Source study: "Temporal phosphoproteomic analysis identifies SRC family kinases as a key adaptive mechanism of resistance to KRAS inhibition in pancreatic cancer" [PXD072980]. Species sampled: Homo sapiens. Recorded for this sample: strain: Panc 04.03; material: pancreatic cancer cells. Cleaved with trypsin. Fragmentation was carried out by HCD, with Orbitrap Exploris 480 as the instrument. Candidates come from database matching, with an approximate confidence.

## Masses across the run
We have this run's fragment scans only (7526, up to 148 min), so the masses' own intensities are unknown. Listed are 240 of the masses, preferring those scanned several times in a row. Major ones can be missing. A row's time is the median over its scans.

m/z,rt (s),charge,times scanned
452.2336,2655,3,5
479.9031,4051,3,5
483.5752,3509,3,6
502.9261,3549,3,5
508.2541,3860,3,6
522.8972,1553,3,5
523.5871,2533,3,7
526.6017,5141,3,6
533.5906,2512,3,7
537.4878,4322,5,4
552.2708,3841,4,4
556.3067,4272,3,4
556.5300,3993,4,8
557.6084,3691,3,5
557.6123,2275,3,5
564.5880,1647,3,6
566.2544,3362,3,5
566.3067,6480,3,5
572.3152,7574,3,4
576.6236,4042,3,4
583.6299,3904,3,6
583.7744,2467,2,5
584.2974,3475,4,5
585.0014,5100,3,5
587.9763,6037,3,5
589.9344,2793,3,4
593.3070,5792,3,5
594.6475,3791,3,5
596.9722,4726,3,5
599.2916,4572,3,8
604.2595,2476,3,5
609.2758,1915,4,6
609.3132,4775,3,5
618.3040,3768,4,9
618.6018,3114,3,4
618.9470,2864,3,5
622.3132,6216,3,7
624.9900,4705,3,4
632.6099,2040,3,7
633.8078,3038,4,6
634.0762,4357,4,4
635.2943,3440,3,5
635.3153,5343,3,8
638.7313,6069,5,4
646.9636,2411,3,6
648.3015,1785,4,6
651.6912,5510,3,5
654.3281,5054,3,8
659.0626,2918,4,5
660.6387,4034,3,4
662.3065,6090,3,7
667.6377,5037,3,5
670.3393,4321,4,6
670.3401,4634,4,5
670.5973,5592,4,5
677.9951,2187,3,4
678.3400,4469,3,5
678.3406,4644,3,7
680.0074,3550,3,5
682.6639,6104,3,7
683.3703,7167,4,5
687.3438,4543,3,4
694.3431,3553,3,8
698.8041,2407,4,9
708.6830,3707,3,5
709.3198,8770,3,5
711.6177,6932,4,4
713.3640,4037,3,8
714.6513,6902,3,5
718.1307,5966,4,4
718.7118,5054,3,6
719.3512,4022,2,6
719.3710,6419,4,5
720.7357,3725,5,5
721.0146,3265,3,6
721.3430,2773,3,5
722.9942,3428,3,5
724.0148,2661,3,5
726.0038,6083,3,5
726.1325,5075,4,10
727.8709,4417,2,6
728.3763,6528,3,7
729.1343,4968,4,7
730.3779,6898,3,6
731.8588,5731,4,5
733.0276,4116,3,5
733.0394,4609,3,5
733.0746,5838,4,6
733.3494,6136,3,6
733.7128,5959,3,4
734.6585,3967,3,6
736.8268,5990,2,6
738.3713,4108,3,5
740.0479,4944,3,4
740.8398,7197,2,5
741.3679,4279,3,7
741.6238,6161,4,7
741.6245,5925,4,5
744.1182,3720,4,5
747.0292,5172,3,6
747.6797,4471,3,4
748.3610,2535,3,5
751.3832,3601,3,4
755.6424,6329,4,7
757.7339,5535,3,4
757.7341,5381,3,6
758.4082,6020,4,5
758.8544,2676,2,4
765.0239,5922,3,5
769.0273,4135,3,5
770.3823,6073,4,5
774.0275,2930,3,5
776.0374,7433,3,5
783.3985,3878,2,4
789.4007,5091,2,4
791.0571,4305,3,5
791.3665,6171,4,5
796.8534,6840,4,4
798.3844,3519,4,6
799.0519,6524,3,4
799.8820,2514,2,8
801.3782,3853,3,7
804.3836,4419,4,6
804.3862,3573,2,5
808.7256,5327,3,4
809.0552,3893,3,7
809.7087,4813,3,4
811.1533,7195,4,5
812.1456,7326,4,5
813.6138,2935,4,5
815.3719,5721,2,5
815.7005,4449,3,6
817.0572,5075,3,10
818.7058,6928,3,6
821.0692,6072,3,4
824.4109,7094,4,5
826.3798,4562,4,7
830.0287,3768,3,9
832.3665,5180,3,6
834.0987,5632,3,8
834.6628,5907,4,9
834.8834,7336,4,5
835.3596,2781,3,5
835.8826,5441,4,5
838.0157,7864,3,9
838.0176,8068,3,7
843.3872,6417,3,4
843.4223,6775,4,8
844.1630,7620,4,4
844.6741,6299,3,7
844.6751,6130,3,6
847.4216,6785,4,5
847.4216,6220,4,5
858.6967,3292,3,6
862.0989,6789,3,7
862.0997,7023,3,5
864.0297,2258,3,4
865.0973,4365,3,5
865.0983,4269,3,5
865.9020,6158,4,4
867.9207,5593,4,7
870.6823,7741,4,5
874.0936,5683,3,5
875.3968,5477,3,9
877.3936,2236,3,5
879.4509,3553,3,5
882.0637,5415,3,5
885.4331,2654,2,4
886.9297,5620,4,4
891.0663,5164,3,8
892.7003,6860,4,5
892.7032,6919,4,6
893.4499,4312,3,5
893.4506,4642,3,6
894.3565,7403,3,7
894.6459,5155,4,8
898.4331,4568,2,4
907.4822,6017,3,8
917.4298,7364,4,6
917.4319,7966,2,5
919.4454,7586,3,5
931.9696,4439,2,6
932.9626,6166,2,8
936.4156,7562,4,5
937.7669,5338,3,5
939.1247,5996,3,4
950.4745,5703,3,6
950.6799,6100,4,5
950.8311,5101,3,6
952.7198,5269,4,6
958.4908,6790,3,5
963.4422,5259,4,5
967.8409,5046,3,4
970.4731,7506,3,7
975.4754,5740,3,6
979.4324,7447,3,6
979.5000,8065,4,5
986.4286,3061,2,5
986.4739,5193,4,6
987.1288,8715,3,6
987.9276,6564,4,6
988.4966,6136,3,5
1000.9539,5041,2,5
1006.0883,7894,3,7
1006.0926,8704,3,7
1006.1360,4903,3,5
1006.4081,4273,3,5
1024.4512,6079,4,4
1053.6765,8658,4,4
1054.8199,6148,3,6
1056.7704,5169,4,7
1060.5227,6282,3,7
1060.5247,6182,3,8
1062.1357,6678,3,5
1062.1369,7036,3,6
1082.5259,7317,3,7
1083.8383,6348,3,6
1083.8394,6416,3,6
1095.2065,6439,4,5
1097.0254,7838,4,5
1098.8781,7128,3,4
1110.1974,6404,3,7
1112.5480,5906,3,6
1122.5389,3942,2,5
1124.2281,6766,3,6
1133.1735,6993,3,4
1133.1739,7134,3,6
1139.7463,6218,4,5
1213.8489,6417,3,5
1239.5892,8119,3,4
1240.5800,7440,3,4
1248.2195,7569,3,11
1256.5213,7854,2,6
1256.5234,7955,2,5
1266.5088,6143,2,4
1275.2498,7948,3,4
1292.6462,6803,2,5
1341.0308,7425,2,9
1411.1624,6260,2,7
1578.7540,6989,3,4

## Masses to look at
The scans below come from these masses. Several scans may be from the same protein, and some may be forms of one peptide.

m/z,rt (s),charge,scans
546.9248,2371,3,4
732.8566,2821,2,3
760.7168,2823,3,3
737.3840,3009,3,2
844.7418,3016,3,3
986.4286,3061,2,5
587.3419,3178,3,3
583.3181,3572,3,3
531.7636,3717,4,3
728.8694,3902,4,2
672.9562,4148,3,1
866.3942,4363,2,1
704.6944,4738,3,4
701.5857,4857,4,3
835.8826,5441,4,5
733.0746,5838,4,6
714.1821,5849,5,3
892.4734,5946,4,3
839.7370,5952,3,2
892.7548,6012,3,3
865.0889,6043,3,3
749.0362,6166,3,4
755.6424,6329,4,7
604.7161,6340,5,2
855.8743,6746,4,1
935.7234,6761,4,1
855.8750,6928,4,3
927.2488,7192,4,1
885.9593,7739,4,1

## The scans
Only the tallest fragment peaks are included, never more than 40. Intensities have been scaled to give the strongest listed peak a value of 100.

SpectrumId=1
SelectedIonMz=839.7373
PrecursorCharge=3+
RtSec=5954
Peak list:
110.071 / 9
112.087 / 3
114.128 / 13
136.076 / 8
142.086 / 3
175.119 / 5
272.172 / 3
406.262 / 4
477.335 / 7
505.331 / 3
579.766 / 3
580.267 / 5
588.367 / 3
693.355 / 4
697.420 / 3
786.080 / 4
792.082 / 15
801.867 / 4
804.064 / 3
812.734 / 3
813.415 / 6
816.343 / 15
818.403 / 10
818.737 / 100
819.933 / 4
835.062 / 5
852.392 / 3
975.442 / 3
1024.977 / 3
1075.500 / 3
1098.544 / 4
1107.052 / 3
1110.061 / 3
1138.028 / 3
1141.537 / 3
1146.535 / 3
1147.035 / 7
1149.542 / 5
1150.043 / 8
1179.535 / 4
Hits:
1. [TMTpro]-TVM[Oxidation]YTAVGSEWRPFGY[Phospho]PR (very likely, 90%)
Interpreted peaks: 112.087 -> R-NH3 immonium, 136.076 -> Y immonium, 175.119 -> y1, 272.172 -> y2, 406.262 -> b1, 477.335 -> a2, 505.331 -> b2, 579.766 -> y8++, 588.367 -> b3-CH4SO, 816.343 -> y6, 818.403 -> precursor-CH4SO+++

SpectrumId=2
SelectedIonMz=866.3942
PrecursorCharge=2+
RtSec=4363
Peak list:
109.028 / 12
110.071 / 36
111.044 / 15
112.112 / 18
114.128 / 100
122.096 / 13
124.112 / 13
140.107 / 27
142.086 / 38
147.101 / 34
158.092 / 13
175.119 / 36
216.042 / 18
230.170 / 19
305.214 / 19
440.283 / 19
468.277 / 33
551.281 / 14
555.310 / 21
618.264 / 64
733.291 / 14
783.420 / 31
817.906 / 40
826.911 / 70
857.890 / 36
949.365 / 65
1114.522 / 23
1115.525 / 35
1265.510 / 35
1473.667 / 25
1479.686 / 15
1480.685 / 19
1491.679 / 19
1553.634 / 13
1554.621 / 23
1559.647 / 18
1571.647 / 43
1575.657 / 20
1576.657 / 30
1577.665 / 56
Hits:
1. [TMTpro]-YSLDSEDLY[Phospho]SR (near certain, 99%)
Interpreted peaks: 158.092 -> y1-NH3, 175.119 -> y1, 216.042 -> Y(ph) immonium, 305.214 -> whole tag, 440.283 -> a1, 468.277 -> b1, 555.310 -> b2, 618.264 -> y4, 733.291 -> y5, 783.420 -> b4, 949.365 -> y7, 1114.522 -> b7

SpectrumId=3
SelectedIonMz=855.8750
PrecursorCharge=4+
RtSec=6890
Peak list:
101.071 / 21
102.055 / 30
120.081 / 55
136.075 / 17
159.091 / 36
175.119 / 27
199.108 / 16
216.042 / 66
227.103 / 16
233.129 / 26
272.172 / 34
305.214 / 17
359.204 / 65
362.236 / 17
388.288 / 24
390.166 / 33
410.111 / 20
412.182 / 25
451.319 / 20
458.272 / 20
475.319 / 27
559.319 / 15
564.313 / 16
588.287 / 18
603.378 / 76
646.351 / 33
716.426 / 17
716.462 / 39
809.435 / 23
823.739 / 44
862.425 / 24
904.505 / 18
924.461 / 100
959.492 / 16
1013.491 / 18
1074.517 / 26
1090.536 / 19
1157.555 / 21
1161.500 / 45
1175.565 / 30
Hits:
1. [TMTpro]-GIQLY[Phospho]DTPYEPEGQSVDS[Phospho]DSESTVSPR (very likely, 90%)
2. [TMTpro]-GIQLY[Phospho]DTPY[Phospho]EPEGQSVDSDSESTVSPR (long shot, 5%)
Interpreted peaks, assuming the first: 101.071 -> Q immonium, 102.055 -> E immonium, 136.075 -> Y immonium, 175.119 -> y1, 199.108 -> TP internal, 216.042 -> Y(ph) immonium, 227.103 -> EP internal, 272.172 -> y2, 305.214 -> whole tag, 359.204 -> y3, 362.236 -> b1, 390.166 -> PYE internal, 412.182 -> PEGQ internal, 458.272 -> y4, 475.319 -> b2, 559.319 -> y5, 603.378 -> b3, 646.351 -> y6, 716.462 -> b4, 862.425 -> y8, 959.492 -> b5, 1074.517 -> b6, 1157.555 -> b7-H2O, 1161.500 -> y11-H3PO4, 1175.565 -> b7

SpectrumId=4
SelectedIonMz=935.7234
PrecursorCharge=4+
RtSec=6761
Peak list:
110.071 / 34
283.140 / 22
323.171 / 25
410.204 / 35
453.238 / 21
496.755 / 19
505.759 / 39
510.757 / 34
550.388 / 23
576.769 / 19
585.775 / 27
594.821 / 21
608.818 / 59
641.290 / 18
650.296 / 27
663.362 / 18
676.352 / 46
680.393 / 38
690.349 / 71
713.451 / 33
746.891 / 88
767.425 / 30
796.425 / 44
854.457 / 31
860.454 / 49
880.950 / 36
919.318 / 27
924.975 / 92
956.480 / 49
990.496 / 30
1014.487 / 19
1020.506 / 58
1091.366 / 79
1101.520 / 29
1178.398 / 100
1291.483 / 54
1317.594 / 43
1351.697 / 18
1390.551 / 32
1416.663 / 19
Hits:
1. [TMTpro]-VSGDYGHPVYIVQEMPPQSPANIY[Phospho]YK[TMTpro]V (likely, 75%)
2. [TMTpro]-VSGDYGHPVYIVQEMPPQSPANIYY[Phospho]K[TMTpro]V (long shot, 20%)
Interpreted peaks, assuming the first: 110.071 -> H immonium, 283.140 -> PAN internal, 323.171 -> PPQ internal, 410.204 -> PPQS internal, 510.757 -> b7++, 550.388 -> y2, 608.818 -> b9++, 663.362 -> b4, 676.352 -> y8++, 690.349 -> b10++, 713.451 -> y3, 746.891 -> b11++, 796.425 -> b12++, 860.454 -> b13++, 880.950 -> y12++, 924.975 -> b14++, 956.480 -> y4, 990.496 -> b15++, 1020.506 -> b7, 1351.697 -> y8

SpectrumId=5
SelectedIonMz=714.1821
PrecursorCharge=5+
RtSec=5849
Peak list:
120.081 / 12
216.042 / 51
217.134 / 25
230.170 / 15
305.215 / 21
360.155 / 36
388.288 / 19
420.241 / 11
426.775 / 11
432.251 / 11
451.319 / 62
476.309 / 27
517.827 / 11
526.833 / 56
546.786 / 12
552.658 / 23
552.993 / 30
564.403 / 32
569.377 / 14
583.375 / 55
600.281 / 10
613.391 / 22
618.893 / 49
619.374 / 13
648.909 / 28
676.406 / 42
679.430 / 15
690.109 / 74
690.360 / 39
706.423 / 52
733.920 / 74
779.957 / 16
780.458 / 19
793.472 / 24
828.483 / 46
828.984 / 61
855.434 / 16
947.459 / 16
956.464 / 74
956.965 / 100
Hits:
1. [TMTpro]-DK[TMTpro]VTIADDY[Phospho]SDPFDAK[TMTpro]NDLK[TMTpro] (near certain, 99%)
Interpreted peaks: 120.081 -> F immonium, 216.042 -> Y(ph) immonium, 305.215 -> whole tag, 360.155 -> DPF internal, 420.241 -> b1, 426.775 -> b2++, 451.319 -> y1, 476.309 -> b3++, 517.827 -> b4-H2O++, 526.833 -> b4++, 552.658 -> y9+++, 552.993 -> y9+++ isotope, 564.403 -> y2, 583.375 -> b5++, 613.391 -> y5++, 618.893 -> b6++, 619.374 -> DAK[TMTpro] internal, 648.909 -> y6++, 676.406 -> b7++, 679.430 -> y3, 706.423 -> y7++, 733.920 -> b8++, 779.957 -> y8++, 780.458 -> y8++ isotope, 793.472 -> y4, 828.483 -> y9++, 828.984 -> y9++ isotope, 855.434 -> b9++, 947.459 -> b11-H2O++, 956.464 -> b11++, 956.965 -> b11++ isotope

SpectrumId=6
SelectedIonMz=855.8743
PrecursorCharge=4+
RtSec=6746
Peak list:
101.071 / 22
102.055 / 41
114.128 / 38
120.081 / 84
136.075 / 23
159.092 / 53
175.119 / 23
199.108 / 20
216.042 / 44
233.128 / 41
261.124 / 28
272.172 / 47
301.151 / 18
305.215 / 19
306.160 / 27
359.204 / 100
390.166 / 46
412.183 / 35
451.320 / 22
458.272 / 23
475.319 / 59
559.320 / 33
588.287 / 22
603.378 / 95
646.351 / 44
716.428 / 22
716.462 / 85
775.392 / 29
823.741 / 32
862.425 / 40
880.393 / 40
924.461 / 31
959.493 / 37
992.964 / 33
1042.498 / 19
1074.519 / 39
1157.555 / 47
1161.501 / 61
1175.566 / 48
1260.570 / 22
The same precursor as scan 3, but 2 min earlier. Recurring here: scan 3's b7, y1, y2, y3, y4, y5, y6 and y8.
Hits:
1. [TMTpro]-GIQLY[Phospho]DTPYEPEGQSVDS[Phospho]DSESTVSPR (near certain, 98%)
Interpreted peaks: 101.071 -> Q immonium, 102.055 -> E immonium, 136.075 -> Y immonium, 175.119 -> y1, 199.108 -> TP internal, 216.042 -> Y(ph) immonium, 233.128 -> PY-CO internal, 261.124 -> PY internal, 272.172 -> y2, 305.215 -> whole tag, 359.204 -> y3, 390.166 -> PYE internal, 412.183 -> PEGQ internal, 458.272 -> y4, 475.319 -> b2, 559.320 -> y5, 603.378 -> b3, 646.351 -> y6, 716.462 -> b4, 775.392 -> y7, 862.425 -> y8, 959.493 -> b5, 1074.519 -> b6, 1157.555 -> b7-H2O, 1161.501 -> y11-H3PO4, 1175.566 -> b7, 1260.570 -> y12-H3PO4

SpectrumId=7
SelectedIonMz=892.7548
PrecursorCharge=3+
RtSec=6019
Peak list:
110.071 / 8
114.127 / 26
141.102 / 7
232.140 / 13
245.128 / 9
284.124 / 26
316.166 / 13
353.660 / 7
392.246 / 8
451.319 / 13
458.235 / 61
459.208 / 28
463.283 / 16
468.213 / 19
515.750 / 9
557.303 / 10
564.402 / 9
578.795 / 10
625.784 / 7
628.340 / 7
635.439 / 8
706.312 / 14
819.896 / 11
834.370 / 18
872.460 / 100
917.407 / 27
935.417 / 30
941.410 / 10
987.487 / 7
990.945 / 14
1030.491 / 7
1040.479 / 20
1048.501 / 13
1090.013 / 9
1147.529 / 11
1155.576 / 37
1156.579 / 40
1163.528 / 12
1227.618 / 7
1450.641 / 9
Hits:
1. [TMTpro]-SAY[Phospho]QTIDSAEAPADPFAVPEGR (near certain, 99%)
Interpreted peaks: 232.140 -> y2, 245.128 -> PF internal, 284.124 -> PAD internal, 316.166 -> PFA internal, 392.246 -> b1, 458.235 -> y4, 463.283 -> b2, 557.303 -> y5, 628.340 -> y6, 706.312 -> b3, 834.370 -> b4, 872.460 -> y8, 917.407 -> b5-H2O, 935.417 -> b5, 987.487 -> y9, 1030.491 -> b6-H2O, 1048.501 -> b6, 1155.576 -> y11, 1156.579 -> y11 isotope, 1163.528 -> b7, 1450.641 -> b10

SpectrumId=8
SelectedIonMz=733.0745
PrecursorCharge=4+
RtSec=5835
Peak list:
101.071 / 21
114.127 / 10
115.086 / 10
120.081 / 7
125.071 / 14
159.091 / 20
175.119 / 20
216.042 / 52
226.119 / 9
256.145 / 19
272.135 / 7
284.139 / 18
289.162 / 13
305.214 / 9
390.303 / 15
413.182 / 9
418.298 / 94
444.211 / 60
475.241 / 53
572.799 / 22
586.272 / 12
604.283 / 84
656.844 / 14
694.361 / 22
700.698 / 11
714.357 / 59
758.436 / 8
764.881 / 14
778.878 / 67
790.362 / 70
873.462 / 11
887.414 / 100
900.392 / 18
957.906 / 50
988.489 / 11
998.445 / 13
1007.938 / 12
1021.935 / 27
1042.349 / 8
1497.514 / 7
Hits:
1. [TMTpro]-LPQDDDRPADEY[Phospho]DQPWEWNR (near certain, 99%)
Interpreted peaks: 101.071 -> Q immonium, 159.091 -> W immonium, 175.119 -> y1, 216.042 -> Y(ph) immonium, 226.119 -> PQ internal, 256.145 -> PW-CO internal, 272.135 -> y2-NH3, 284.139 -> PW internal, 289.162 -> y2, 305.214 -> whole tag, 390.303 -> a1, 413.182 -> PWE internal, 418.298 -> b1, 444.211 -> y6++, 475.241 -> y3, 572.799 -> b7++, 586.272 -> y4-H2O, 604.283 -> y4, 656.844 -> b9++, 714.357 -> b10++, 758.436 -> b4, 778.878 -> b11++, 790.362 -> y5, 873.462 -> b5, 887.414 -> y6, 900.392 -> b12++, 957.906 -> b13++, 988.489 -> b6, 998.445 -> y7-NH3, 1021.935 -> b14++

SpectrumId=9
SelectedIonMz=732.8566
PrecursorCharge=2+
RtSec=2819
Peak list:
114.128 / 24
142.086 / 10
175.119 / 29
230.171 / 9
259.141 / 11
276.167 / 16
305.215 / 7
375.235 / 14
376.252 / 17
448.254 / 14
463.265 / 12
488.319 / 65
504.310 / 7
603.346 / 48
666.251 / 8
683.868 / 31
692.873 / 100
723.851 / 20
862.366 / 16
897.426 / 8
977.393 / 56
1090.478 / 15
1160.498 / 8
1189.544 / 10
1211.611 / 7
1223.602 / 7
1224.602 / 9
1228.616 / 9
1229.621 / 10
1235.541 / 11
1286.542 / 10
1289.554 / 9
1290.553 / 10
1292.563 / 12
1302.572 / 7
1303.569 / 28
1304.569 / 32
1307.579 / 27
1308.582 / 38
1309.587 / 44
Hits:
1. [TMTpro]-AQY[Phospho]DDIVTR (near certain, 99%)
Interpreted peaks: 175.119 -> y1, 259.141 -> y2-NH3, 276.167 -> y2, 305.215 -> whole tag, 375.235 -> y3, 376.252 -> b1, 488.319 -> y4, 504.310 -> b2, 603.346 -> y5, 683.868 -> precursor-H3PO4++, 723.851 -> precursor-H2O++, 862.366 -> b4, 977.393 -> b5, 1090.478 -> b6, 1189.544 -> b7

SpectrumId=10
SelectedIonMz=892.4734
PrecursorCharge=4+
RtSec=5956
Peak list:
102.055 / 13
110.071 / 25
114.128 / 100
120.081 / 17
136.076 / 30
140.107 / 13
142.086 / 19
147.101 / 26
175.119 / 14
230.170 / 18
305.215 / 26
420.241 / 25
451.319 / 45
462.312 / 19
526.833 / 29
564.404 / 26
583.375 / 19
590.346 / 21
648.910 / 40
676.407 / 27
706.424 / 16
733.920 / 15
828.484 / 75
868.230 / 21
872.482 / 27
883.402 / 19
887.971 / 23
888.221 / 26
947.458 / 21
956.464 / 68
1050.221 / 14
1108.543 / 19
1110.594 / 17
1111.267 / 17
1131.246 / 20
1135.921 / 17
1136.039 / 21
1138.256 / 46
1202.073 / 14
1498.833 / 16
Same neutral mass as scan 5, at another charge, but 2 min later. The peaks in common include scan 5's b7++, b8++, b11++, y1, y2, y6++, y7++ and y9++.
Hits:
1. [TMTpro]-DK[TMTpro]VTIADDY[Phospho]SDPFDAK[TMTpro]NDLK[TMTpro] (near certain, 98%)
Interpreted peaks: 120.081 -> F immonium, 136.076 -> Y immonium, 305.215 -> whole tag, 420.241 -> b1, 451.319 -> y1, 526.833 -> b4++, 564.404 -> y2, 583.375 -> b5++, 648.910 -> y6++, 676.407 -> b7++, 706.424 -> y7++, 733.920 -> b8++, 828.484 -> y9++, 887.971 -> precursor-H2O++++, 888.221 -> precursor-NH3++++, 947.458 -> b11-H2O++, 956.464 -> b11++, 1108.543 -> y13++, 1136.039 -> b14++

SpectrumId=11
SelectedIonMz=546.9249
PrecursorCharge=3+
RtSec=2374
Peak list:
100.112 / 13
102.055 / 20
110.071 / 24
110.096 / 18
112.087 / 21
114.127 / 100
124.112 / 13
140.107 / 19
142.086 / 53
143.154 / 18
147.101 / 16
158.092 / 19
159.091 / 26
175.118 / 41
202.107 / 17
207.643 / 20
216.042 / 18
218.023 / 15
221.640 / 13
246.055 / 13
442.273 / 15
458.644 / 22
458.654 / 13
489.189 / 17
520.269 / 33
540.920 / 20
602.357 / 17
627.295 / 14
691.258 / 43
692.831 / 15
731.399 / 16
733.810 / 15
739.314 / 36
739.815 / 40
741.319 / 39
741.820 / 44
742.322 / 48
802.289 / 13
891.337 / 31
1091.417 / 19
Hits:
1. [TMTpro]-SRAEAESWY[Phospho]R (very likely, 90%)
Interpreted peaks: 102.055 -> E immonium, 112.087 -> R-NH3 immonium, 158.092 -> y1-NH3, 159.091 -> W immonium, 175.118 -> y1, 216.042 -> Y(ph) immonium, 540.920 -> precursor-H2O+++, 602.357 -> b3-NH3, 691.258 -> y4, 731.399 -> b4-NH3, 802.289 -> y5-H2O, 891.337 -> y6, 1091.417 -> y8

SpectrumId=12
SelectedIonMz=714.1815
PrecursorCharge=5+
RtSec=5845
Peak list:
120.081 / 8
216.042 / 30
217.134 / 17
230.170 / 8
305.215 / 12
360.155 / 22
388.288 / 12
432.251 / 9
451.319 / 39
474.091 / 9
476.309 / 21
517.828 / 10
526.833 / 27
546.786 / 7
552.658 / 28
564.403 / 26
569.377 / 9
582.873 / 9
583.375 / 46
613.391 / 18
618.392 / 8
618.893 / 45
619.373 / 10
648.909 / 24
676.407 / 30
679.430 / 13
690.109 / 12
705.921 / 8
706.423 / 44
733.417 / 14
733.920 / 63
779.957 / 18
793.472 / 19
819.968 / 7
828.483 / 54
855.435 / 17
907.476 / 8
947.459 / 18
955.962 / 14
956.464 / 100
Same precursor as scan 5 and at about the same time. The peaks in common include scan 5's y3, y4, y5++, y6++, y7++, y8++, y9++ and y9+++.
Hits:
1. [TMTpro]-DK[TMTpro]VTIADDY[Phospho]SDPFDAK[TMTpro]NDLK[TMTpro] (near certain, 98%)
Interpreted peaks: 120.081 -> F immonium, 216.042 -> Y(ph) immonium, 305.215 -> whole tag, 360.155 -> DPF internal, 451.319 -> y1, 474.091 -> DDY[Phospho] internal, 476.309 -> b3++, 517.828 -> b4-H2O++, 526.833 -> b4++, 552.658 -> y9+++, 564.403 -> y2, 583.375 -> b5++, 613.391 -> y5++, 618.392 -> AK[TMTpro]N internal, 618.893 -> b6++, 619.373 -> DAK[TMTpro] internal, 648.909 -> y6++, 676.407 -> b7++, 679.430 -> y3, 706.423 -> y7++, 733.417 -> DAK[TMTpro]N internal, 733.920 -> b8++, 779.957 -> y8++, 793.472 -> y4, 819.968 -> y9-NH3++, 828.483 -> y9++, 855.435 -> b9++, 947.459 -> b11-H2O++, 956.464 -> b11++

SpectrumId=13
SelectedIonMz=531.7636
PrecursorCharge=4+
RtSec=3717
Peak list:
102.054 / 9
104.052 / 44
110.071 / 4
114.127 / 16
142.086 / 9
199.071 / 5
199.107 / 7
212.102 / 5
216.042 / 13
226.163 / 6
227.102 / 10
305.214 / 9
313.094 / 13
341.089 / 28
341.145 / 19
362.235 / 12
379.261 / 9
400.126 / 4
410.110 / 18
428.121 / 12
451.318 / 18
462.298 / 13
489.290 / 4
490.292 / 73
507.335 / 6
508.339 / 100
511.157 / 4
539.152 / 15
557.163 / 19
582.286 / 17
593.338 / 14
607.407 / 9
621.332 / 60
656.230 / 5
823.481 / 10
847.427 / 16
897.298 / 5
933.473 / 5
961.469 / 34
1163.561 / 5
Hits:
1. [TMTpro]-GQMPENPY[Phospho]SEVGK[TMTpro] (near certain, 98%)
Interpreted peaks: 102.054 -> E immonium, 104.052 -> M immonium, 199.107 -> PE-CO internal, 212.102 -> NP internal, 216.042 -> Y(ph) immonium, 226.163 -> y1++, 227.102 -> PE internal, 305.214 -> whole tag, 313.094 -> PY[Phospho]-CO internal, 341.089 -> PY[Phospho] internal, 341.145 -> PEN internal, 362.235 -> b1, 410.110 -> PY[Phospho]S-H2O internal, 428.121 -> PY[Phospho]S internal, 451.318 -> y1, 462.298 -> a2, 490.292 -> b2, 508.339 -> y2, 557.163 -> PY[Phospho]SE internal, 582.286 -> y7++, 593.338 -> a3, 607.407 -> y3, 621.332 -> b3, 656.230 -> PY[Phospho]SEV internal, 823.481 -> y5, 847.427 -> b5, 933.473 -> a6, 961.469 -> b6, 1163.561 -> y7

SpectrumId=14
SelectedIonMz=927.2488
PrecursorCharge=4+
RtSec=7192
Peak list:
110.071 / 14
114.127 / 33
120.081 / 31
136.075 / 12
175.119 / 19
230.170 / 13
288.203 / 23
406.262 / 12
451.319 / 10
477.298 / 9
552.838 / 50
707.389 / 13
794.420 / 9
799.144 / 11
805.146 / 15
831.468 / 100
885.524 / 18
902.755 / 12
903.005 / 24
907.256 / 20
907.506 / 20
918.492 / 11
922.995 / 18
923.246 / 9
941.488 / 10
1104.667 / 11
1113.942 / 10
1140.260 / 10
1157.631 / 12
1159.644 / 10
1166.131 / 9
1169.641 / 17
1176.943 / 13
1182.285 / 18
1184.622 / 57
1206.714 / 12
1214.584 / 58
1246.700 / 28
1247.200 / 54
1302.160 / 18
Hits:
1. [TMTpro]-TATESFASDPILY[Phospho]RPVAVALDTK[TMTpro]GPEIR (very likely, 90%)
Interpreted peaks: 120.081 -> F immonium, 136.075 -> Y immonium, 175.119 -> y1, 288.203 -> y2, 406.262 -> b1, 477.298 -> b2, 552.838 -> y7++, 707.389 -> b4, 794.420 -> b5, 831.468 -> y19+++, 885.524 -> y14++, 902.755 -> precursor-H3PO4++++, 903.005 -> precursor-H3PO4++++ isotope, 922.995 -> precursor-NH3++++, 923.246 -> precursor-NH3++++ isotope, 941.488 -> b6, 1104.667 -> y7, 1140.260 -> b26+++, 1214.584 -> b9, 1246.700 -> y19++, 1247.200 -> y19++ isotope

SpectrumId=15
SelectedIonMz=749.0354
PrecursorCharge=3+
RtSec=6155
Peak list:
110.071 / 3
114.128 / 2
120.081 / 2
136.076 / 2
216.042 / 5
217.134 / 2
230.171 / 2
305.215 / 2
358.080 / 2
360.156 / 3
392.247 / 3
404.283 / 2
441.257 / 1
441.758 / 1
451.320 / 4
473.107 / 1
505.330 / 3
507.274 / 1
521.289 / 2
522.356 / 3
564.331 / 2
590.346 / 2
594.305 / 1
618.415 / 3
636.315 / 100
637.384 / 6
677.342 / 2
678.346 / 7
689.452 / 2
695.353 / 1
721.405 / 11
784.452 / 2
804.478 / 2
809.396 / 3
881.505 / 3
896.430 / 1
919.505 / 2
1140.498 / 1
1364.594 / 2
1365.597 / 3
Hits:
1. [TMTpro]-VTIADDY[Phospho]SDPFDAK[TMTpro] (very likely, 95%)
Interpreted peaks: 120.081 -> F immonium, 136.076 -> Y immonium, 216.042 -> Y(ph) immonium, 305.215 -> whole tag, 404.283 -> b1, 441.257 -> y5++, 441.758 -> y5++ isotope, 451.320 -> y1, 505.330 -> b2, 522.356 -> y2, 618.415 -> b3, 637.384 -> y3, 689.452 -> b4, 784.452 -> y4, 804.478 -> b5, 881.505 -> y5, 919.505 -> b6, 1364.594 -> b9, 1365.597 -> b9 isotope

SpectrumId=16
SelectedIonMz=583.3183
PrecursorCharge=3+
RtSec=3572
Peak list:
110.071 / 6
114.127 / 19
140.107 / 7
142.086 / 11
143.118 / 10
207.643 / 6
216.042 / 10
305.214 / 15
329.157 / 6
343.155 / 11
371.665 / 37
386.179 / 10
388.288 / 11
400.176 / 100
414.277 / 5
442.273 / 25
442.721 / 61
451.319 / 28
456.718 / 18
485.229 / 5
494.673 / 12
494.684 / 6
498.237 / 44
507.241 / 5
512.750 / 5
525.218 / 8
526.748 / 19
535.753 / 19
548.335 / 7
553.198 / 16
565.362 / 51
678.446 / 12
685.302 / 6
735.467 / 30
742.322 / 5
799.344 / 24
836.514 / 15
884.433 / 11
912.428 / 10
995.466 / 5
Hits:
1. [TMTpro]-HY[Phospho]GGLTGLNK[TMTpro] (near certain, 99%)
Interpreted peaks: 110.071 -> H immonium, 216.042 -> Y(ph) immonium, 305.214 -> whole tag, 343.155 -> b2++, 371.665 -> b3++, 400.176 -> b4++, 414.277 -> a1, 442.273 -> b1, 451.319 -> y1, 456.718 -> b5++, 498.237 -> b6-H2O++, 507.241 -> b6++, 526.748 -> b7-H2O++, 535.753 -> b7++, 548.335 -> y2-NH3, 565.362 -> y2, 678.446 -> y3, 685.302 -> b2, 735.467 -> y4, 742.322 -> b3, 799.344 -> b4, 836.514 -> y5, 884.433 -> a5, 912.428 -> b5, 995.466 -> b6-H2O

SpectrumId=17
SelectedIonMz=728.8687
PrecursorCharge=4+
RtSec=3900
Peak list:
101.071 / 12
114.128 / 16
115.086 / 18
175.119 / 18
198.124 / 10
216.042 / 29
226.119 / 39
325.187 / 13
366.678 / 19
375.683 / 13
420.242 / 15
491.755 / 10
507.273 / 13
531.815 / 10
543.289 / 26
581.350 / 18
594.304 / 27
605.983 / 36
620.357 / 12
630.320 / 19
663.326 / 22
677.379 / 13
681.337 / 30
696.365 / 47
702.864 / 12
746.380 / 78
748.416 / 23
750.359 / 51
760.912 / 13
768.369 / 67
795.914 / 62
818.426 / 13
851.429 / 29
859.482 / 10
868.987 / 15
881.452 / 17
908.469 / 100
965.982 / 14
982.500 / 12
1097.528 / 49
Hits:
1. [TMTpro]-DSSSSLTDPQVSY[Phospho]VK[TMTpro]SPAAER (near certain, 99%)
Interpreted peaks: 101.071 -> Q immonium, 175.119 -> y1, 198.124 -> PQ-CO internal, 216.042 -> Y(ph) immonium, 226.119 -> PQ internal, 325.187 -> PQV internal, 420.242 -> b1, 507.273 -> b2, 531.815 -> y7++, 543.289 -> y5, 581.350 -> y8++, 594.304 -> b3, 605.983 -> y13+++, 630.320 -> y6, 663.326 -> b4-H2O, 681.337 -> b4, 702.864 -> y9++, 746.380 -> y10++, 750.359 -> b5-H2O, 768.369 -> b5, 795.914 -> y11++, 851.429 -> y12-NH3++, 881.452 -> b6, 908.469 -> y13++, 965.982 -> y14++, 982.500 -> b7, 1097.528 -> b8

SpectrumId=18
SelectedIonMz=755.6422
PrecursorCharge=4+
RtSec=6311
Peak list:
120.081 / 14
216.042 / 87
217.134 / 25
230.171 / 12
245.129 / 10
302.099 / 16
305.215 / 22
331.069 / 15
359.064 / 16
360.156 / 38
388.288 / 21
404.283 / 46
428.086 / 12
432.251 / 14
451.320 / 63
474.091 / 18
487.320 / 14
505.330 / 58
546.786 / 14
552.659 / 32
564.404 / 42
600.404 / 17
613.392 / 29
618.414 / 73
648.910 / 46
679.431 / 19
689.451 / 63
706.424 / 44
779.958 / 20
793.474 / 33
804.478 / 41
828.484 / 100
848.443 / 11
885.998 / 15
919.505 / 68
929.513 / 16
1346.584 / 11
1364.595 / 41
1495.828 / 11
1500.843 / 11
Compared with scan 10, the neutral mass is about 547.32 Da lighter. The peaks in common include scan 10's y1, y2, y6++, y7++ and y9++.
Hits:
1. [TMTpro]-VTIADDY[Phospho]SDPFDAK[TMTpro]NDLK[TMTpro] (near certain, 98%)
Interpreted peaks: 120.081 -> F immonium, 216.042 -> Y(ph) immonium, 217.134 -> PF-CO internal, 245.129 -> PF internal, 302.099 -> ADD internal, 305.215 -> whole tag, 331.069 -> Y[Phospho]S internal, 359.064 -> DY[Phospho] internal, 360.156 -> DPF internal, 404.283 -> b1, 451.320 -> y1, 474.091 -> DDY[Phospho] internal, 487.320 -> b2-H2O, 505.330 -> b2, 552.659 -> y9+++, 564.404 -> y2, 600.404 -> b3-H2O, 613.392 -> y5++, 618.414 -> b3, 648.910 -> y6++, 679.431 -> y3, 689.451 -> b4, 706.424 -> y7++, 779.958 -> y8++, 793.474 -> y4, 804.478 -> b5, 828.484 -> y9++, 885.998 -> y10++, 919.505 -> b6, 929.513 -> y11++, 1346.584 -> b9-H2O, 1364.595 -> b9

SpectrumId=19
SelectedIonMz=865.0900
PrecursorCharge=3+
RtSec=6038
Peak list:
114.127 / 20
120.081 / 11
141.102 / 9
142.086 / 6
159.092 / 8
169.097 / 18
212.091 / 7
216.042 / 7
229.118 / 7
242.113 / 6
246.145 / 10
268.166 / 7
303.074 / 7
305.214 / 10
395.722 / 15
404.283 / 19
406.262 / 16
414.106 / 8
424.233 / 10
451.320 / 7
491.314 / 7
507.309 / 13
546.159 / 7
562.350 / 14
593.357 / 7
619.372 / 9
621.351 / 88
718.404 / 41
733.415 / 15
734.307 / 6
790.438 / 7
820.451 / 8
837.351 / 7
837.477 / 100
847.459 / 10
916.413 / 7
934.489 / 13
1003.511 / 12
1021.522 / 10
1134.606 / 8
Hits:
1. [TMTpro]-VSAGNGGSSLSY[Phospho]TNPAVAATSANL (likely, 65%)
2. [TMTpro]-VSAGNGGSSLSYTNPAVAAT[Phospho]SANL (long shot, 10%)
3. [TMTpro]-VSAGNGGSSLSYTNPAVAATS[Phospho]ANL (long shot, 5%)
4. [TMTpro]-VSAGNGGSSLSYT[Phospho]NPAVAATSANL (long shot, 5%)
5. something unlisted (long shot, 15%)
Interpreted peaks, assuming the first: 216.042 -> Y(ph) immonium, 229.118 -> y2-NH3, 246.145 -> y2, 268.166 -> PAV internal, 305.214 -> whole tag, 404.283 -> b1, 491.314 -> b2, 546.159 -> SY[Phospho]TN internal, 562.350 -> b3, 619.372 -> b4, 733.415 -> b5, 790.438 -> b6, 847.459 -> b7, 934.489 -> b8, 1003.511 -> b9-H2O, 1021.522 -> b9, 1134.606 -> b10

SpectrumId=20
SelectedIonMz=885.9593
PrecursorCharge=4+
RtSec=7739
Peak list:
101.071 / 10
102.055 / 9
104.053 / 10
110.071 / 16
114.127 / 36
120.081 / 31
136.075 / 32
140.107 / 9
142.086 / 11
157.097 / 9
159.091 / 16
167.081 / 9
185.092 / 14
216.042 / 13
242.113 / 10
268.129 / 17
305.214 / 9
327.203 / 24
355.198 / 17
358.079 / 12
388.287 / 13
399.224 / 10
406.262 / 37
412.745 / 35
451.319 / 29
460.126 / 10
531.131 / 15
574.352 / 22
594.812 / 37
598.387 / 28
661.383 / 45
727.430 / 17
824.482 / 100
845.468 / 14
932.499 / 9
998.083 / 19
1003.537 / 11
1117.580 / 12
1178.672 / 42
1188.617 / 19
Hits:
1. [TMTpro]-TPASPSSANAFY[Phospho]SLSPSTLVPSGLPEFK[TMTpro] (toss-up, 45%)
2. [TMTpro]-TPASPSSANAFYSLS[Phospho]PSTLVPSGLPEFK[TMTpro] (long shot, 25%)
3. [TMTpro]-TPASPSSANAFYS[Phospho]LSPSTLVPSGLPEFK[TMTpro] (long shot, 5%)
4. [TMTpro]-TPASPSSANAFYSLSPST[Phospho]LVPSGLPEFK[TMTpro] (long shot, 5%)
5. something unlisted (long shot, 20%)
Interpreted peaks, assuming the first: 102.055 -> E immonium, 120.081 -> F immonium, 136.075 -> Y immonium, 157.097 -> SP-CO internal, 167.081 -> SP-H2O internal, 185.092 -> SP internal, 216.042 -> Y(ph) immonium, 242.113 -> PSG internal, 305.214 -> whole tag, 355.198 -> PSGL internal, 399.224 -> PSTL internal, 406.262 -> b1, 412.745 -> y4++, 451.319 -> y1, 574.352 -> b3, 598.387 -> y2, 661.383 -> b4, 727.430 -> y3, 824.482 -> y4, 845.468 -> b6, 932.499 -> b7, 1003.537 -> b8, 1117.580 -> b9, 1178.672 -> y8, 1188.617 -> b10

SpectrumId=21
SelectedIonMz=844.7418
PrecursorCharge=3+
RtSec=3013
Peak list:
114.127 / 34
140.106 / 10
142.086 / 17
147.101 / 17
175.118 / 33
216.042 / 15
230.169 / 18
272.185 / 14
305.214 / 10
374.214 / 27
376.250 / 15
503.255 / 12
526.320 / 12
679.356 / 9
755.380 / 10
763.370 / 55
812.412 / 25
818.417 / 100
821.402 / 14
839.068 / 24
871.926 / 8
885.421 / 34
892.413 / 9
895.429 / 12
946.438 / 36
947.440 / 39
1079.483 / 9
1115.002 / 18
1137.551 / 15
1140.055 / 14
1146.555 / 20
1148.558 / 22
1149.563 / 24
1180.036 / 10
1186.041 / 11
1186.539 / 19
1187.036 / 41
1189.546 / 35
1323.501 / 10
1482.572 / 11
Hits:
1. [TMTpro]-AGK[TMTpro]GESAGY[Phospho]MEPYEAQR (near certain, 99%)
Interpreted peaks: 175.118 -> y1, 216.042 -> Y(ph) immonium, 305.214 -> whole tag, 374.214 -> y3, 376.250 -> b1, 503.255 -> y4, 526.320 -> b5++, 755.380 -> b9++, 763.370 -> y6, 839.068 -> precursor-NH3+++, 885.421 -> b11++, 892.413 -> y7, 1323.501 -> y10

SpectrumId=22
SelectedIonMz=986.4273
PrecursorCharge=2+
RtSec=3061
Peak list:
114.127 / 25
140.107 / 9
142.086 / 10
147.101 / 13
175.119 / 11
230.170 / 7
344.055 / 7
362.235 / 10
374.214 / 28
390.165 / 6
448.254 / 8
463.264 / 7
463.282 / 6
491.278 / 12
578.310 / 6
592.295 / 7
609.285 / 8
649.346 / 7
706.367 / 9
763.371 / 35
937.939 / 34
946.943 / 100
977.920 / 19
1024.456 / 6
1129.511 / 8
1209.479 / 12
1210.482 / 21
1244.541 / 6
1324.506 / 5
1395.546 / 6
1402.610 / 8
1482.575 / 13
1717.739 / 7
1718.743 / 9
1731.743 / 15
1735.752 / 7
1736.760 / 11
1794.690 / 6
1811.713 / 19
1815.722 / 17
Against scan 21, this peptide measures about 560.36 Da lighter. The peaks in common include scan 21's y1, y3 and y6.
Hits:
1. [TMTpro]-GESAGY[Phospho]MEPYEAQR (near certain, 99%)
Interpreted peaks: 175.119 -> y1, 362.235 -> b1, 374.214 -> y3, 390.165 -> EPY internal, 463.282 -> a2, 491.278 -> b2, 578.310 -> b3, 649.346 -> b4, 706.367 -> b5, 763.371 -> y6, 977.920 -> precursor-NH3++, 1209.479 -> b8

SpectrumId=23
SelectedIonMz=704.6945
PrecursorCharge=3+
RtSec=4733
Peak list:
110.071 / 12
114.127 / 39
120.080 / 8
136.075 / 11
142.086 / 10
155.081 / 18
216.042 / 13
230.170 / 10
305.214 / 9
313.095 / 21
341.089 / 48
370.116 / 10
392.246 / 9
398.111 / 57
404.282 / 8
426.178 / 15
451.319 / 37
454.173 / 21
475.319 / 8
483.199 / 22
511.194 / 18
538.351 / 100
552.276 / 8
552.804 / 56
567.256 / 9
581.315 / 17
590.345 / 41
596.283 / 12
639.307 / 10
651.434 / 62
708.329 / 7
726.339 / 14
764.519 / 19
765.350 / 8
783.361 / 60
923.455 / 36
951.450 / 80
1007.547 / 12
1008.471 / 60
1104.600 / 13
Hits:
1. [TMTpro]-SC[Carbamidomethyl]SSGPAGPY[Phospho]LLSK[TMTpro] (near certain, 99%)
Interpreted peaks: 136.075 -> Y immonium, 155.081 -> GP internal, 216.042 -> Y(ph) immonium, 305.214 -> whole tag, 313.095 -> PY[Phospho]-CO internal, 341.089 -> PY[Phospho] internal, 392.246 -> b1, 398.111 -> GPY[Phospho] internal, 451.319 -> y1, 454.173 -> PY[Phospho]L internal, 511.194 -> GPY[Phospho]L internal, 538.351 -> y2, 552.276 -> b2, 552.804 -> y6++, 567.256 -> PY[Phospho]LL internal, 581.315 -> y7++, 639.307 -> b3, 651.434 -> y3, 708.329 -> b4-H2O, 726.339 -> b4, 764.519 -> y4, 765.350 -> b5-H2O, 783.361 -> b5, 923.455 -> a7, 951.450 -> b7, 1007.547 -> y5, 1008.471 -> b8, 1104.600 -> y6

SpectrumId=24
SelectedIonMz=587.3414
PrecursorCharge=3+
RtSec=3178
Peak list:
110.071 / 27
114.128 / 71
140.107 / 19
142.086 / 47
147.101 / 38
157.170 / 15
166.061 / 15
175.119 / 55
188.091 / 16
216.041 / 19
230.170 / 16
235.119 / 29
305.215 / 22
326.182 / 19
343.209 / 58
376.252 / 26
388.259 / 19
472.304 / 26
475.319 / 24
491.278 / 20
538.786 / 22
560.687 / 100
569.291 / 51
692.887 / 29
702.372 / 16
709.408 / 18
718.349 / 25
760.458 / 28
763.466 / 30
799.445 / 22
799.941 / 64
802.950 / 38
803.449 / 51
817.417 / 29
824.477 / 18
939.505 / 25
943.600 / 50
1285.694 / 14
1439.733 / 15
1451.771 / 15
Hits:
1. [TMTpro]-AVY[Phospho]VPAK[TMTpro]PAR (near certain, 99%)
Interpreted peaks: 175.119 -> y1, 216.041 -> Y(ph) immonium, 305.215 -> whole tag, 326.182 -> y3-NH3, 343.209 -> y3, 376.252 -> b1, 388.259 -> y4++, 472.304 -> y6++, 475.319 -> b2, 692.887 -> y9++, 709.408 -> b7++, 718.349 -> b3, 817.417 -> b4, 943.600 -> y6, 1285.694 -> y8

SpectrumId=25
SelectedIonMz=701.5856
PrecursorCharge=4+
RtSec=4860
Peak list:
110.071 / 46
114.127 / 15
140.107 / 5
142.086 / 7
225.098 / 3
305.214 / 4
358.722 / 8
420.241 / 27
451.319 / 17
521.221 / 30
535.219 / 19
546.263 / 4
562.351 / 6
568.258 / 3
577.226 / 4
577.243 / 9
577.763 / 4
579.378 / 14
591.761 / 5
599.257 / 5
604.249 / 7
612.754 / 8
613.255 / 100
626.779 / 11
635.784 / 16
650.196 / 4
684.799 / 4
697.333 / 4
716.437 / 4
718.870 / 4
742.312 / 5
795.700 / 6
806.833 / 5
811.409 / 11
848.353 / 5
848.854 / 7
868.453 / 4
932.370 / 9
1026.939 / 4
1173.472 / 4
Hits:
1. [TMTpro]-DPGY[Phospho]DHLWDETLSSSHQK[TMTpro] (near certain, 99%)
Interpreted peaks: 110.071 -> H immonium, 225.098 -> SH internal, 305.214 -> whole tag, 358.722 -> y3++, 420.241 -> b1, 451.319 -> y1, 535.219 -> b6++, 562.351 -> y2-NH3, 579.378 -> y2, 591.761 -> b7++, 650.196 -> PGY[Phospho]DH internal, 684.799 -> b8++, 697.333 -> precursor-NH3++++, 716.437 -> y3, 742.312 -> b9++, 806.833 -> b10++, 811.409 -> y11++, 848.353 -> b11-H2O++, 848.854 -> b11-H2O++ isotope, 932.370 -> b5

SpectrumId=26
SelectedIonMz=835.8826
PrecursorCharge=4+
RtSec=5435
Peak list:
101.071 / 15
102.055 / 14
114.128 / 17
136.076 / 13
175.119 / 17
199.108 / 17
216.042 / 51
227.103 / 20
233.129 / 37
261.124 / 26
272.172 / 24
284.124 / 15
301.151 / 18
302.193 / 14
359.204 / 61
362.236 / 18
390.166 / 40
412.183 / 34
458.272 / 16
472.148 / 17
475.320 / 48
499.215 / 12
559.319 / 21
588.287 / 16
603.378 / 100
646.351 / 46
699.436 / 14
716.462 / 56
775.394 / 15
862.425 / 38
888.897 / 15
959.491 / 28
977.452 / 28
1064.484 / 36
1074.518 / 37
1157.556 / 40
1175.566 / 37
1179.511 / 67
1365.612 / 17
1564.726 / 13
Relative to scan 6, this peptide measures about 79.97 Da lighter. Recurring here: scan 6's y1, y2, y3, y4, y5, y6, y7 and y8.
Hits:
1. [TMTpro]-GIQLY[Phospho]DTPYEPEGQSVDSDSESTVSPR (near certain, 99%)
Interpreted peaks: 101.071 -> Q immonium, 102.055 -> E immonium, 136.076 -> Y immonium, 175.119 -> y1, 199.108 -> TP internal, 216.042 -> Y(ph) immonium, 227.103 -> EP internal, 233.129 -> PY-CO internal, 261.124 -> PY internal, 272.172 -> y2, 284.124 -> PEG internal, 359.204 -> y3, 362.236 -> b1, 390.166 -> PYE internal, 412.183 -> PEGQ internal, 458.272 -> y4, 472.148 -> LY[Phospho]D internal, 475.320 -> b2, 499.215 -> PEGQS internal, 559.319 -> y5, 603.378 -> b3, 646.351 -> y6, 699.436 -> b4-NH3, 716.462 -> b4, 775.394 -> y7, 862.425 -> y8, 888.897 -> y17++, 959.491 -> b5, 977.452 -> y9, 1064.484 -> y10, 1074.518 -> b6, 1157.556 -> b7-H2O, 1175.566 -> b7, 1179.511 -> y11, 1365.612 -> y13, 1564.726 -> b10

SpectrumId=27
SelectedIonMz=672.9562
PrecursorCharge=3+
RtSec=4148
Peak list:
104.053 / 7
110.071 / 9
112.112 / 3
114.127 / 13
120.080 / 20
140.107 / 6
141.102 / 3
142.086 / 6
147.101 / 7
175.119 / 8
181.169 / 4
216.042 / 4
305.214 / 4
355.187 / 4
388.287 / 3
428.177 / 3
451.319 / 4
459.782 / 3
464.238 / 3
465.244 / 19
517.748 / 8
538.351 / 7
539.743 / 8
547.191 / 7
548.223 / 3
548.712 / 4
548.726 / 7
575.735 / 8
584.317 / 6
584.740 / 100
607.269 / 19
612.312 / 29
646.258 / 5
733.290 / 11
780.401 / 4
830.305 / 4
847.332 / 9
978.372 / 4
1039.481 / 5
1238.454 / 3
Hits:
1. [TMTpro]-C[Carbamidomethyl]FPAGSDMNSVY[Phospho]ER (near certain, 99%)
Interpreted peaks: 104.053 -> M immonium, 120.080 -> F immonium, 175.119 -> y1, 216.042 -> Y(ph) immonium, 305.214 -> whole tag, 428.177 -> PAGSD internal, 465.244 -> b1, 547.191 -> y3, 584.317 -> a2, 612.312 -> b2, 646.258 -> y4, 733.290 -> y5, 780.401 -> b4, 830.305 -> y6-NH3, 847.332 -> y6, 978.372 -> y7, 1039.481 -> b7

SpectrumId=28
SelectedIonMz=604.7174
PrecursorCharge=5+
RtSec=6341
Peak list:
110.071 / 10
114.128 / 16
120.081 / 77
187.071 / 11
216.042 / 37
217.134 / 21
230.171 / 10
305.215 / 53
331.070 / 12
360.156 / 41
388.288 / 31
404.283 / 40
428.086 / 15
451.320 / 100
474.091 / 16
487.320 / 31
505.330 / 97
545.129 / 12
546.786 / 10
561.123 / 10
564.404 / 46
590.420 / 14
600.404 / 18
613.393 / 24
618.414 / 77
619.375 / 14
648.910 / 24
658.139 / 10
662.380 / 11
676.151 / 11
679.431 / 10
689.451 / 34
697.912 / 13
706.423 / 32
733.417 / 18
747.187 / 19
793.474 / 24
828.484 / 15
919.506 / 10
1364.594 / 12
Same neutral mass as scan 18, in a different charge state and at about the same time. Recurring here: that scan's y1, y2, y3, y4, y5++, y6++, y7++ and y9++.
Hits:
1. [TMTpro]-VTIADDY[Phospho]SDPFDAK[TMTpro]NDLK[TMTpro] (very likely, 90%)
2. [TMTpro]-VTIADDYS[Phospho]DPFDAK[TMTpro]NDLK[TMTpro] (long shot, 5%)
Interpreted peaks, assuming the first: 120.081 -> F immonium, 187.071 -> AD internal, 216.042 -> Y(ph) immonium, 305.215 -> whole tag, 331.070 -> Y[Phospho]S internal, 360.156 -> DPF internal, 404.283 -> b1, 451.320 -> y1, 474.091 -> DDY[Phospho] internal, 487.320 -> b2-H2O, 505.330 -> b2, 545.129 -> ADDY[Phospho] internal, 561.123 -> DDY[Phospho]S internal, 564.404 -> y2, 590.420 -> a3, 600.404 -> b3-H2O, 613.393 -> y5++, 618.414 -> b3, 619.375 -> DAK[TMTpro] internal, 648.910 -> y6++, 662.380 -> K[TMTpro]ND internal, 679.431 -> y3, 689.451 -> b4, 697.912 -> y7-NH3++, 706.423 -> y7++, 733.417 -> DAK[TMTpro]N internal, 793.474 -> y4, 828.484 -> y9++, 919.506 -> b6, 1364.594 -> b9

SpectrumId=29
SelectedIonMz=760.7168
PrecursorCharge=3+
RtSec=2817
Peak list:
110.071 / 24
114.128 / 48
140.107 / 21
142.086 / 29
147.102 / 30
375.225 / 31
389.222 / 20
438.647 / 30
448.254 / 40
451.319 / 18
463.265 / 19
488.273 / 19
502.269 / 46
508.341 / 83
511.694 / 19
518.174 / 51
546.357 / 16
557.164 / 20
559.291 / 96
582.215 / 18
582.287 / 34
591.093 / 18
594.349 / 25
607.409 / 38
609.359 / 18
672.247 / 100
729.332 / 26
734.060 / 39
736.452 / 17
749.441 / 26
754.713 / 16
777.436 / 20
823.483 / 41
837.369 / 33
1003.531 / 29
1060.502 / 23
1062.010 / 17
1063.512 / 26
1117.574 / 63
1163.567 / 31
Relative to scan 13, this peptide measures about 156.10 Da heavier. Shared peaks include scan 13's y1, y2, y3, y5, y7 and y7++. Moved by the same mass: scan 13's b3 to 777.436 (b4 here), b5 to 1003.531 (b6 here), b6 to 1117.574 (b7 here).
Hits:
1. [TMTpro]-RGQMPENPY[Phospho]SEVGK[TMTpro] (near certain, 99%)
Interpreted peaks: 389.222 -> b4++, 451.319 -> y1, 502.269 -> b6++, 508.341 -> y2, 557.164 -> PY[Phospho]SE internal, 559.291 -> b7++, 582.287 -> y7++, 607.409 -> y3, 729.332 -> b9++, 736.452 -> y4, 749.441 -> a4, 754.713 -> precursor-H2O+++, 777.436 -> b4, 823.483 -> y5, 837.369 -> b11++, 1003.531 -> b6, 1117.574 -> b7, 1163.567 -> y7

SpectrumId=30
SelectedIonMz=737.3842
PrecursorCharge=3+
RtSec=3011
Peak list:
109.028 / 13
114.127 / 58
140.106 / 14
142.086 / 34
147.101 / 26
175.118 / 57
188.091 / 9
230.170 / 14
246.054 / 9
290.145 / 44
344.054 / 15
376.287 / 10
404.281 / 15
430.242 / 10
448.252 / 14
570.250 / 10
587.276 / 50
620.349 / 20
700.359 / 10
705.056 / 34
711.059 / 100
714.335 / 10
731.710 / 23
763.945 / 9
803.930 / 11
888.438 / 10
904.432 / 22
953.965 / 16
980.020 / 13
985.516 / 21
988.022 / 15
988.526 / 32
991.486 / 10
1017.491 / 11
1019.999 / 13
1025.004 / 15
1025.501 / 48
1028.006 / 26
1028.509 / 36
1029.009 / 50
Hits:
1. [TMTpro]-VNEK[TMTpro]Y[Phospho]STLPAEDR (near certain, 99%)
Interpreted peaks: 175.118 -> y1, 290.145 -> y2, 376.287 -> a1, 404.281 -> b1, 570.250 -> y5-NH3, 587.276 -> y5, 700.359 -> y6, 731.710 -> precursor-NH3+++, 888.438 -> y8

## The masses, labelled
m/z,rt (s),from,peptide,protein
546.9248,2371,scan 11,[TMTpro]-SRAEAESWY[Phospho]R,"KRT86 (or a close relative), a contaminant"
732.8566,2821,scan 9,[TMTpro]-AQY[Phospho]DDIVTR,"KRT86 (or a close relative), a contaminant"
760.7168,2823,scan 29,[TMTpro]-RGQMPENPY[Phospho]SEVGK[TMTpro],SHANK2
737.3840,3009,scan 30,[TMTpro]-VNEK[TMTpro]Y[Phospho]STLPAEDR,ANO1
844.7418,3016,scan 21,[TMTpro]-AGK[TMTpro]GESAGY[Phospho]MEPYEAQR,SHB
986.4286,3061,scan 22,[TMTpro]-GESAGY[Phospho]MEPYEAQR,SHB
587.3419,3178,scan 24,[TMTpro]-AVY[Phospho]VPAK[TMTpro]PAR,SHANK2
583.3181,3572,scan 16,[TMTpro]-HY[Phospho]GGLTGLNK[TMTpro],PGAM1 (or a close relative)
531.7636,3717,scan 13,[TMTpro]-GQMPENPY[Phospho]SEVGK[TMTpro],SHANK2
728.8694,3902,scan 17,[TMTpro]-DSSSSLTDPQVSY[Phospho]VK[TMTpro]SPAAER,FARP2
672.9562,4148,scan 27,[TMTpro]-C[Carbamidomethyl]FPAGSDMNSVY[Phospho]ER,SHANK2
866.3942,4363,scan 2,[TMTpro]-YSLDSEDLY[Phospho]SR,SHANK2
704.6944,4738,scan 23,[TMTpro]-SC[Carbamidomethyl]SSGPAGPY[Phospho]LLSK[TMTpro],PLEKHN1
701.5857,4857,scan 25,[TMTpro]-DPGY[Phospho]DHLWDETLSSSHQK[TMTpro],PLEKHN1
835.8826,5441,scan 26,[TMTpro]-GIQLY[Phospho]DTPYEPEGQSVDSDSESTVSPR,SHB
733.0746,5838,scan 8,[TMTpro]-LPQDDDRPADEY[Phospho]DQPWEWNR,SHB
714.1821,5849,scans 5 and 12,[TMTpro]-DK[TMTpro]VTIADDY[Phospho]SDPFDAK[TMTpro]NDLK[TMTpro],SHB
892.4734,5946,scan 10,[TMTpro]-DK[TMTpro]VTIADDY[Phospho]SDPFDAK[TMTpro]NDLK[TMTpro],SHB
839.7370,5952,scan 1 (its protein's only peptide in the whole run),[TMTpro]-TVM[Oxidation]YTAVGSEWRPFGY[Phospho]PR,BCS1L (rests on one peptide)
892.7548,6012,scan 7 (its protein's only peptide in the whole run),[TMTpro]-SAY[Phospho]QTIDSAEAPADPFAVPEGR,AGTRAP (rests on one peptide)
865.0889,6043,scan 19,[TMTpro]-VSAGNGGSSLSY[Phospho]TNPAVAATSANL (site uncertain),MUC1
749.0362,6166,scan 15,[TMTpro]-VTIADDY[Phospho]SDPFDAK[TMTpro],SHB
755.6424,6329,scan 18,[TMTpro]-VTIADDY[Phospho]SDPFDAK[TMTpro]NDLK[TMTpro],SHB
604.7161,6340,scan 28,[TMTpro]-VTIADDY[Phospho]SDPFDAK[TMTpro]NDLK[TMTpro] (site uncertain),SHB
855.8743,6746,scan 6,[TMTpro]-GIQLY[Phospho]DTPYEPEGQSVDS[Phospho]DSESTVSPR,SHB
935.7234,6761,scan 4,[TMTpro]-VSGDYGHPVYIVQEMPPQSPANIY[Phospho]YK[TMTpro]V (site uncertain),EFNB1 (or a close relative)
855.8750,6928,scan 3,[TMTpro]-GIQLY[Phospho]DTPYEPEGQSVDS[Phospho]DSESTVSPR (site uncertain),SHB
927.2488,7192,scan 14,[TMTpro]-TATESFASDPILY[Phospho]RPVAVALDTK[TMTpro]GPEIR,PKM
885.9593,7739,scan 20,[TMTpro]-TPASPSSANAFY[Phospho]SLSPSTLVPSGLPEFK[TMTpro] (site uncertain),FARP2

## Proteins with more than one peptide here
- Scans 2, 13, 24, 27 and 29: 5 peptides of SH3 and multiple ankyrin repeat domains protein 2 (SHANK2, Q9UPX8). These scans cover residues 805-818, 959-969, 981-994 and 999-1008 of its 1849 residues.
- Scans 3, 5, 6, 8, 10, 12, 15, 18, 21, 22, 26 and 28: 7 peptides of SH2 domain-containing adapter protein B (SHB, Q15464). These scans cover residues 238-257, 260-276, 293-319 and 325-344 of its 509 residues.
- Scans 9 and 11: 2 peptides of Keratin, type II cuticular Hb6 (KRT86, O43790), a common contaminant. These scans cover residues 280-298 of its 486 residues. Each could also come from a close relative.
- Scans 17 and 20: 2 peptides of FERM, ARHGEF and pleckstrin domain-containing protein 2 (FARP2, O94887). These scans cover residues 396-444 of its 1054 residues.
- Scans 23 and 25: 2 peptides of Pleckstrin homology domain-containing family N member 1 (PLEKHN1, Q494U1). These scans cover residues 509-522 and 577-594 of its 611 residues.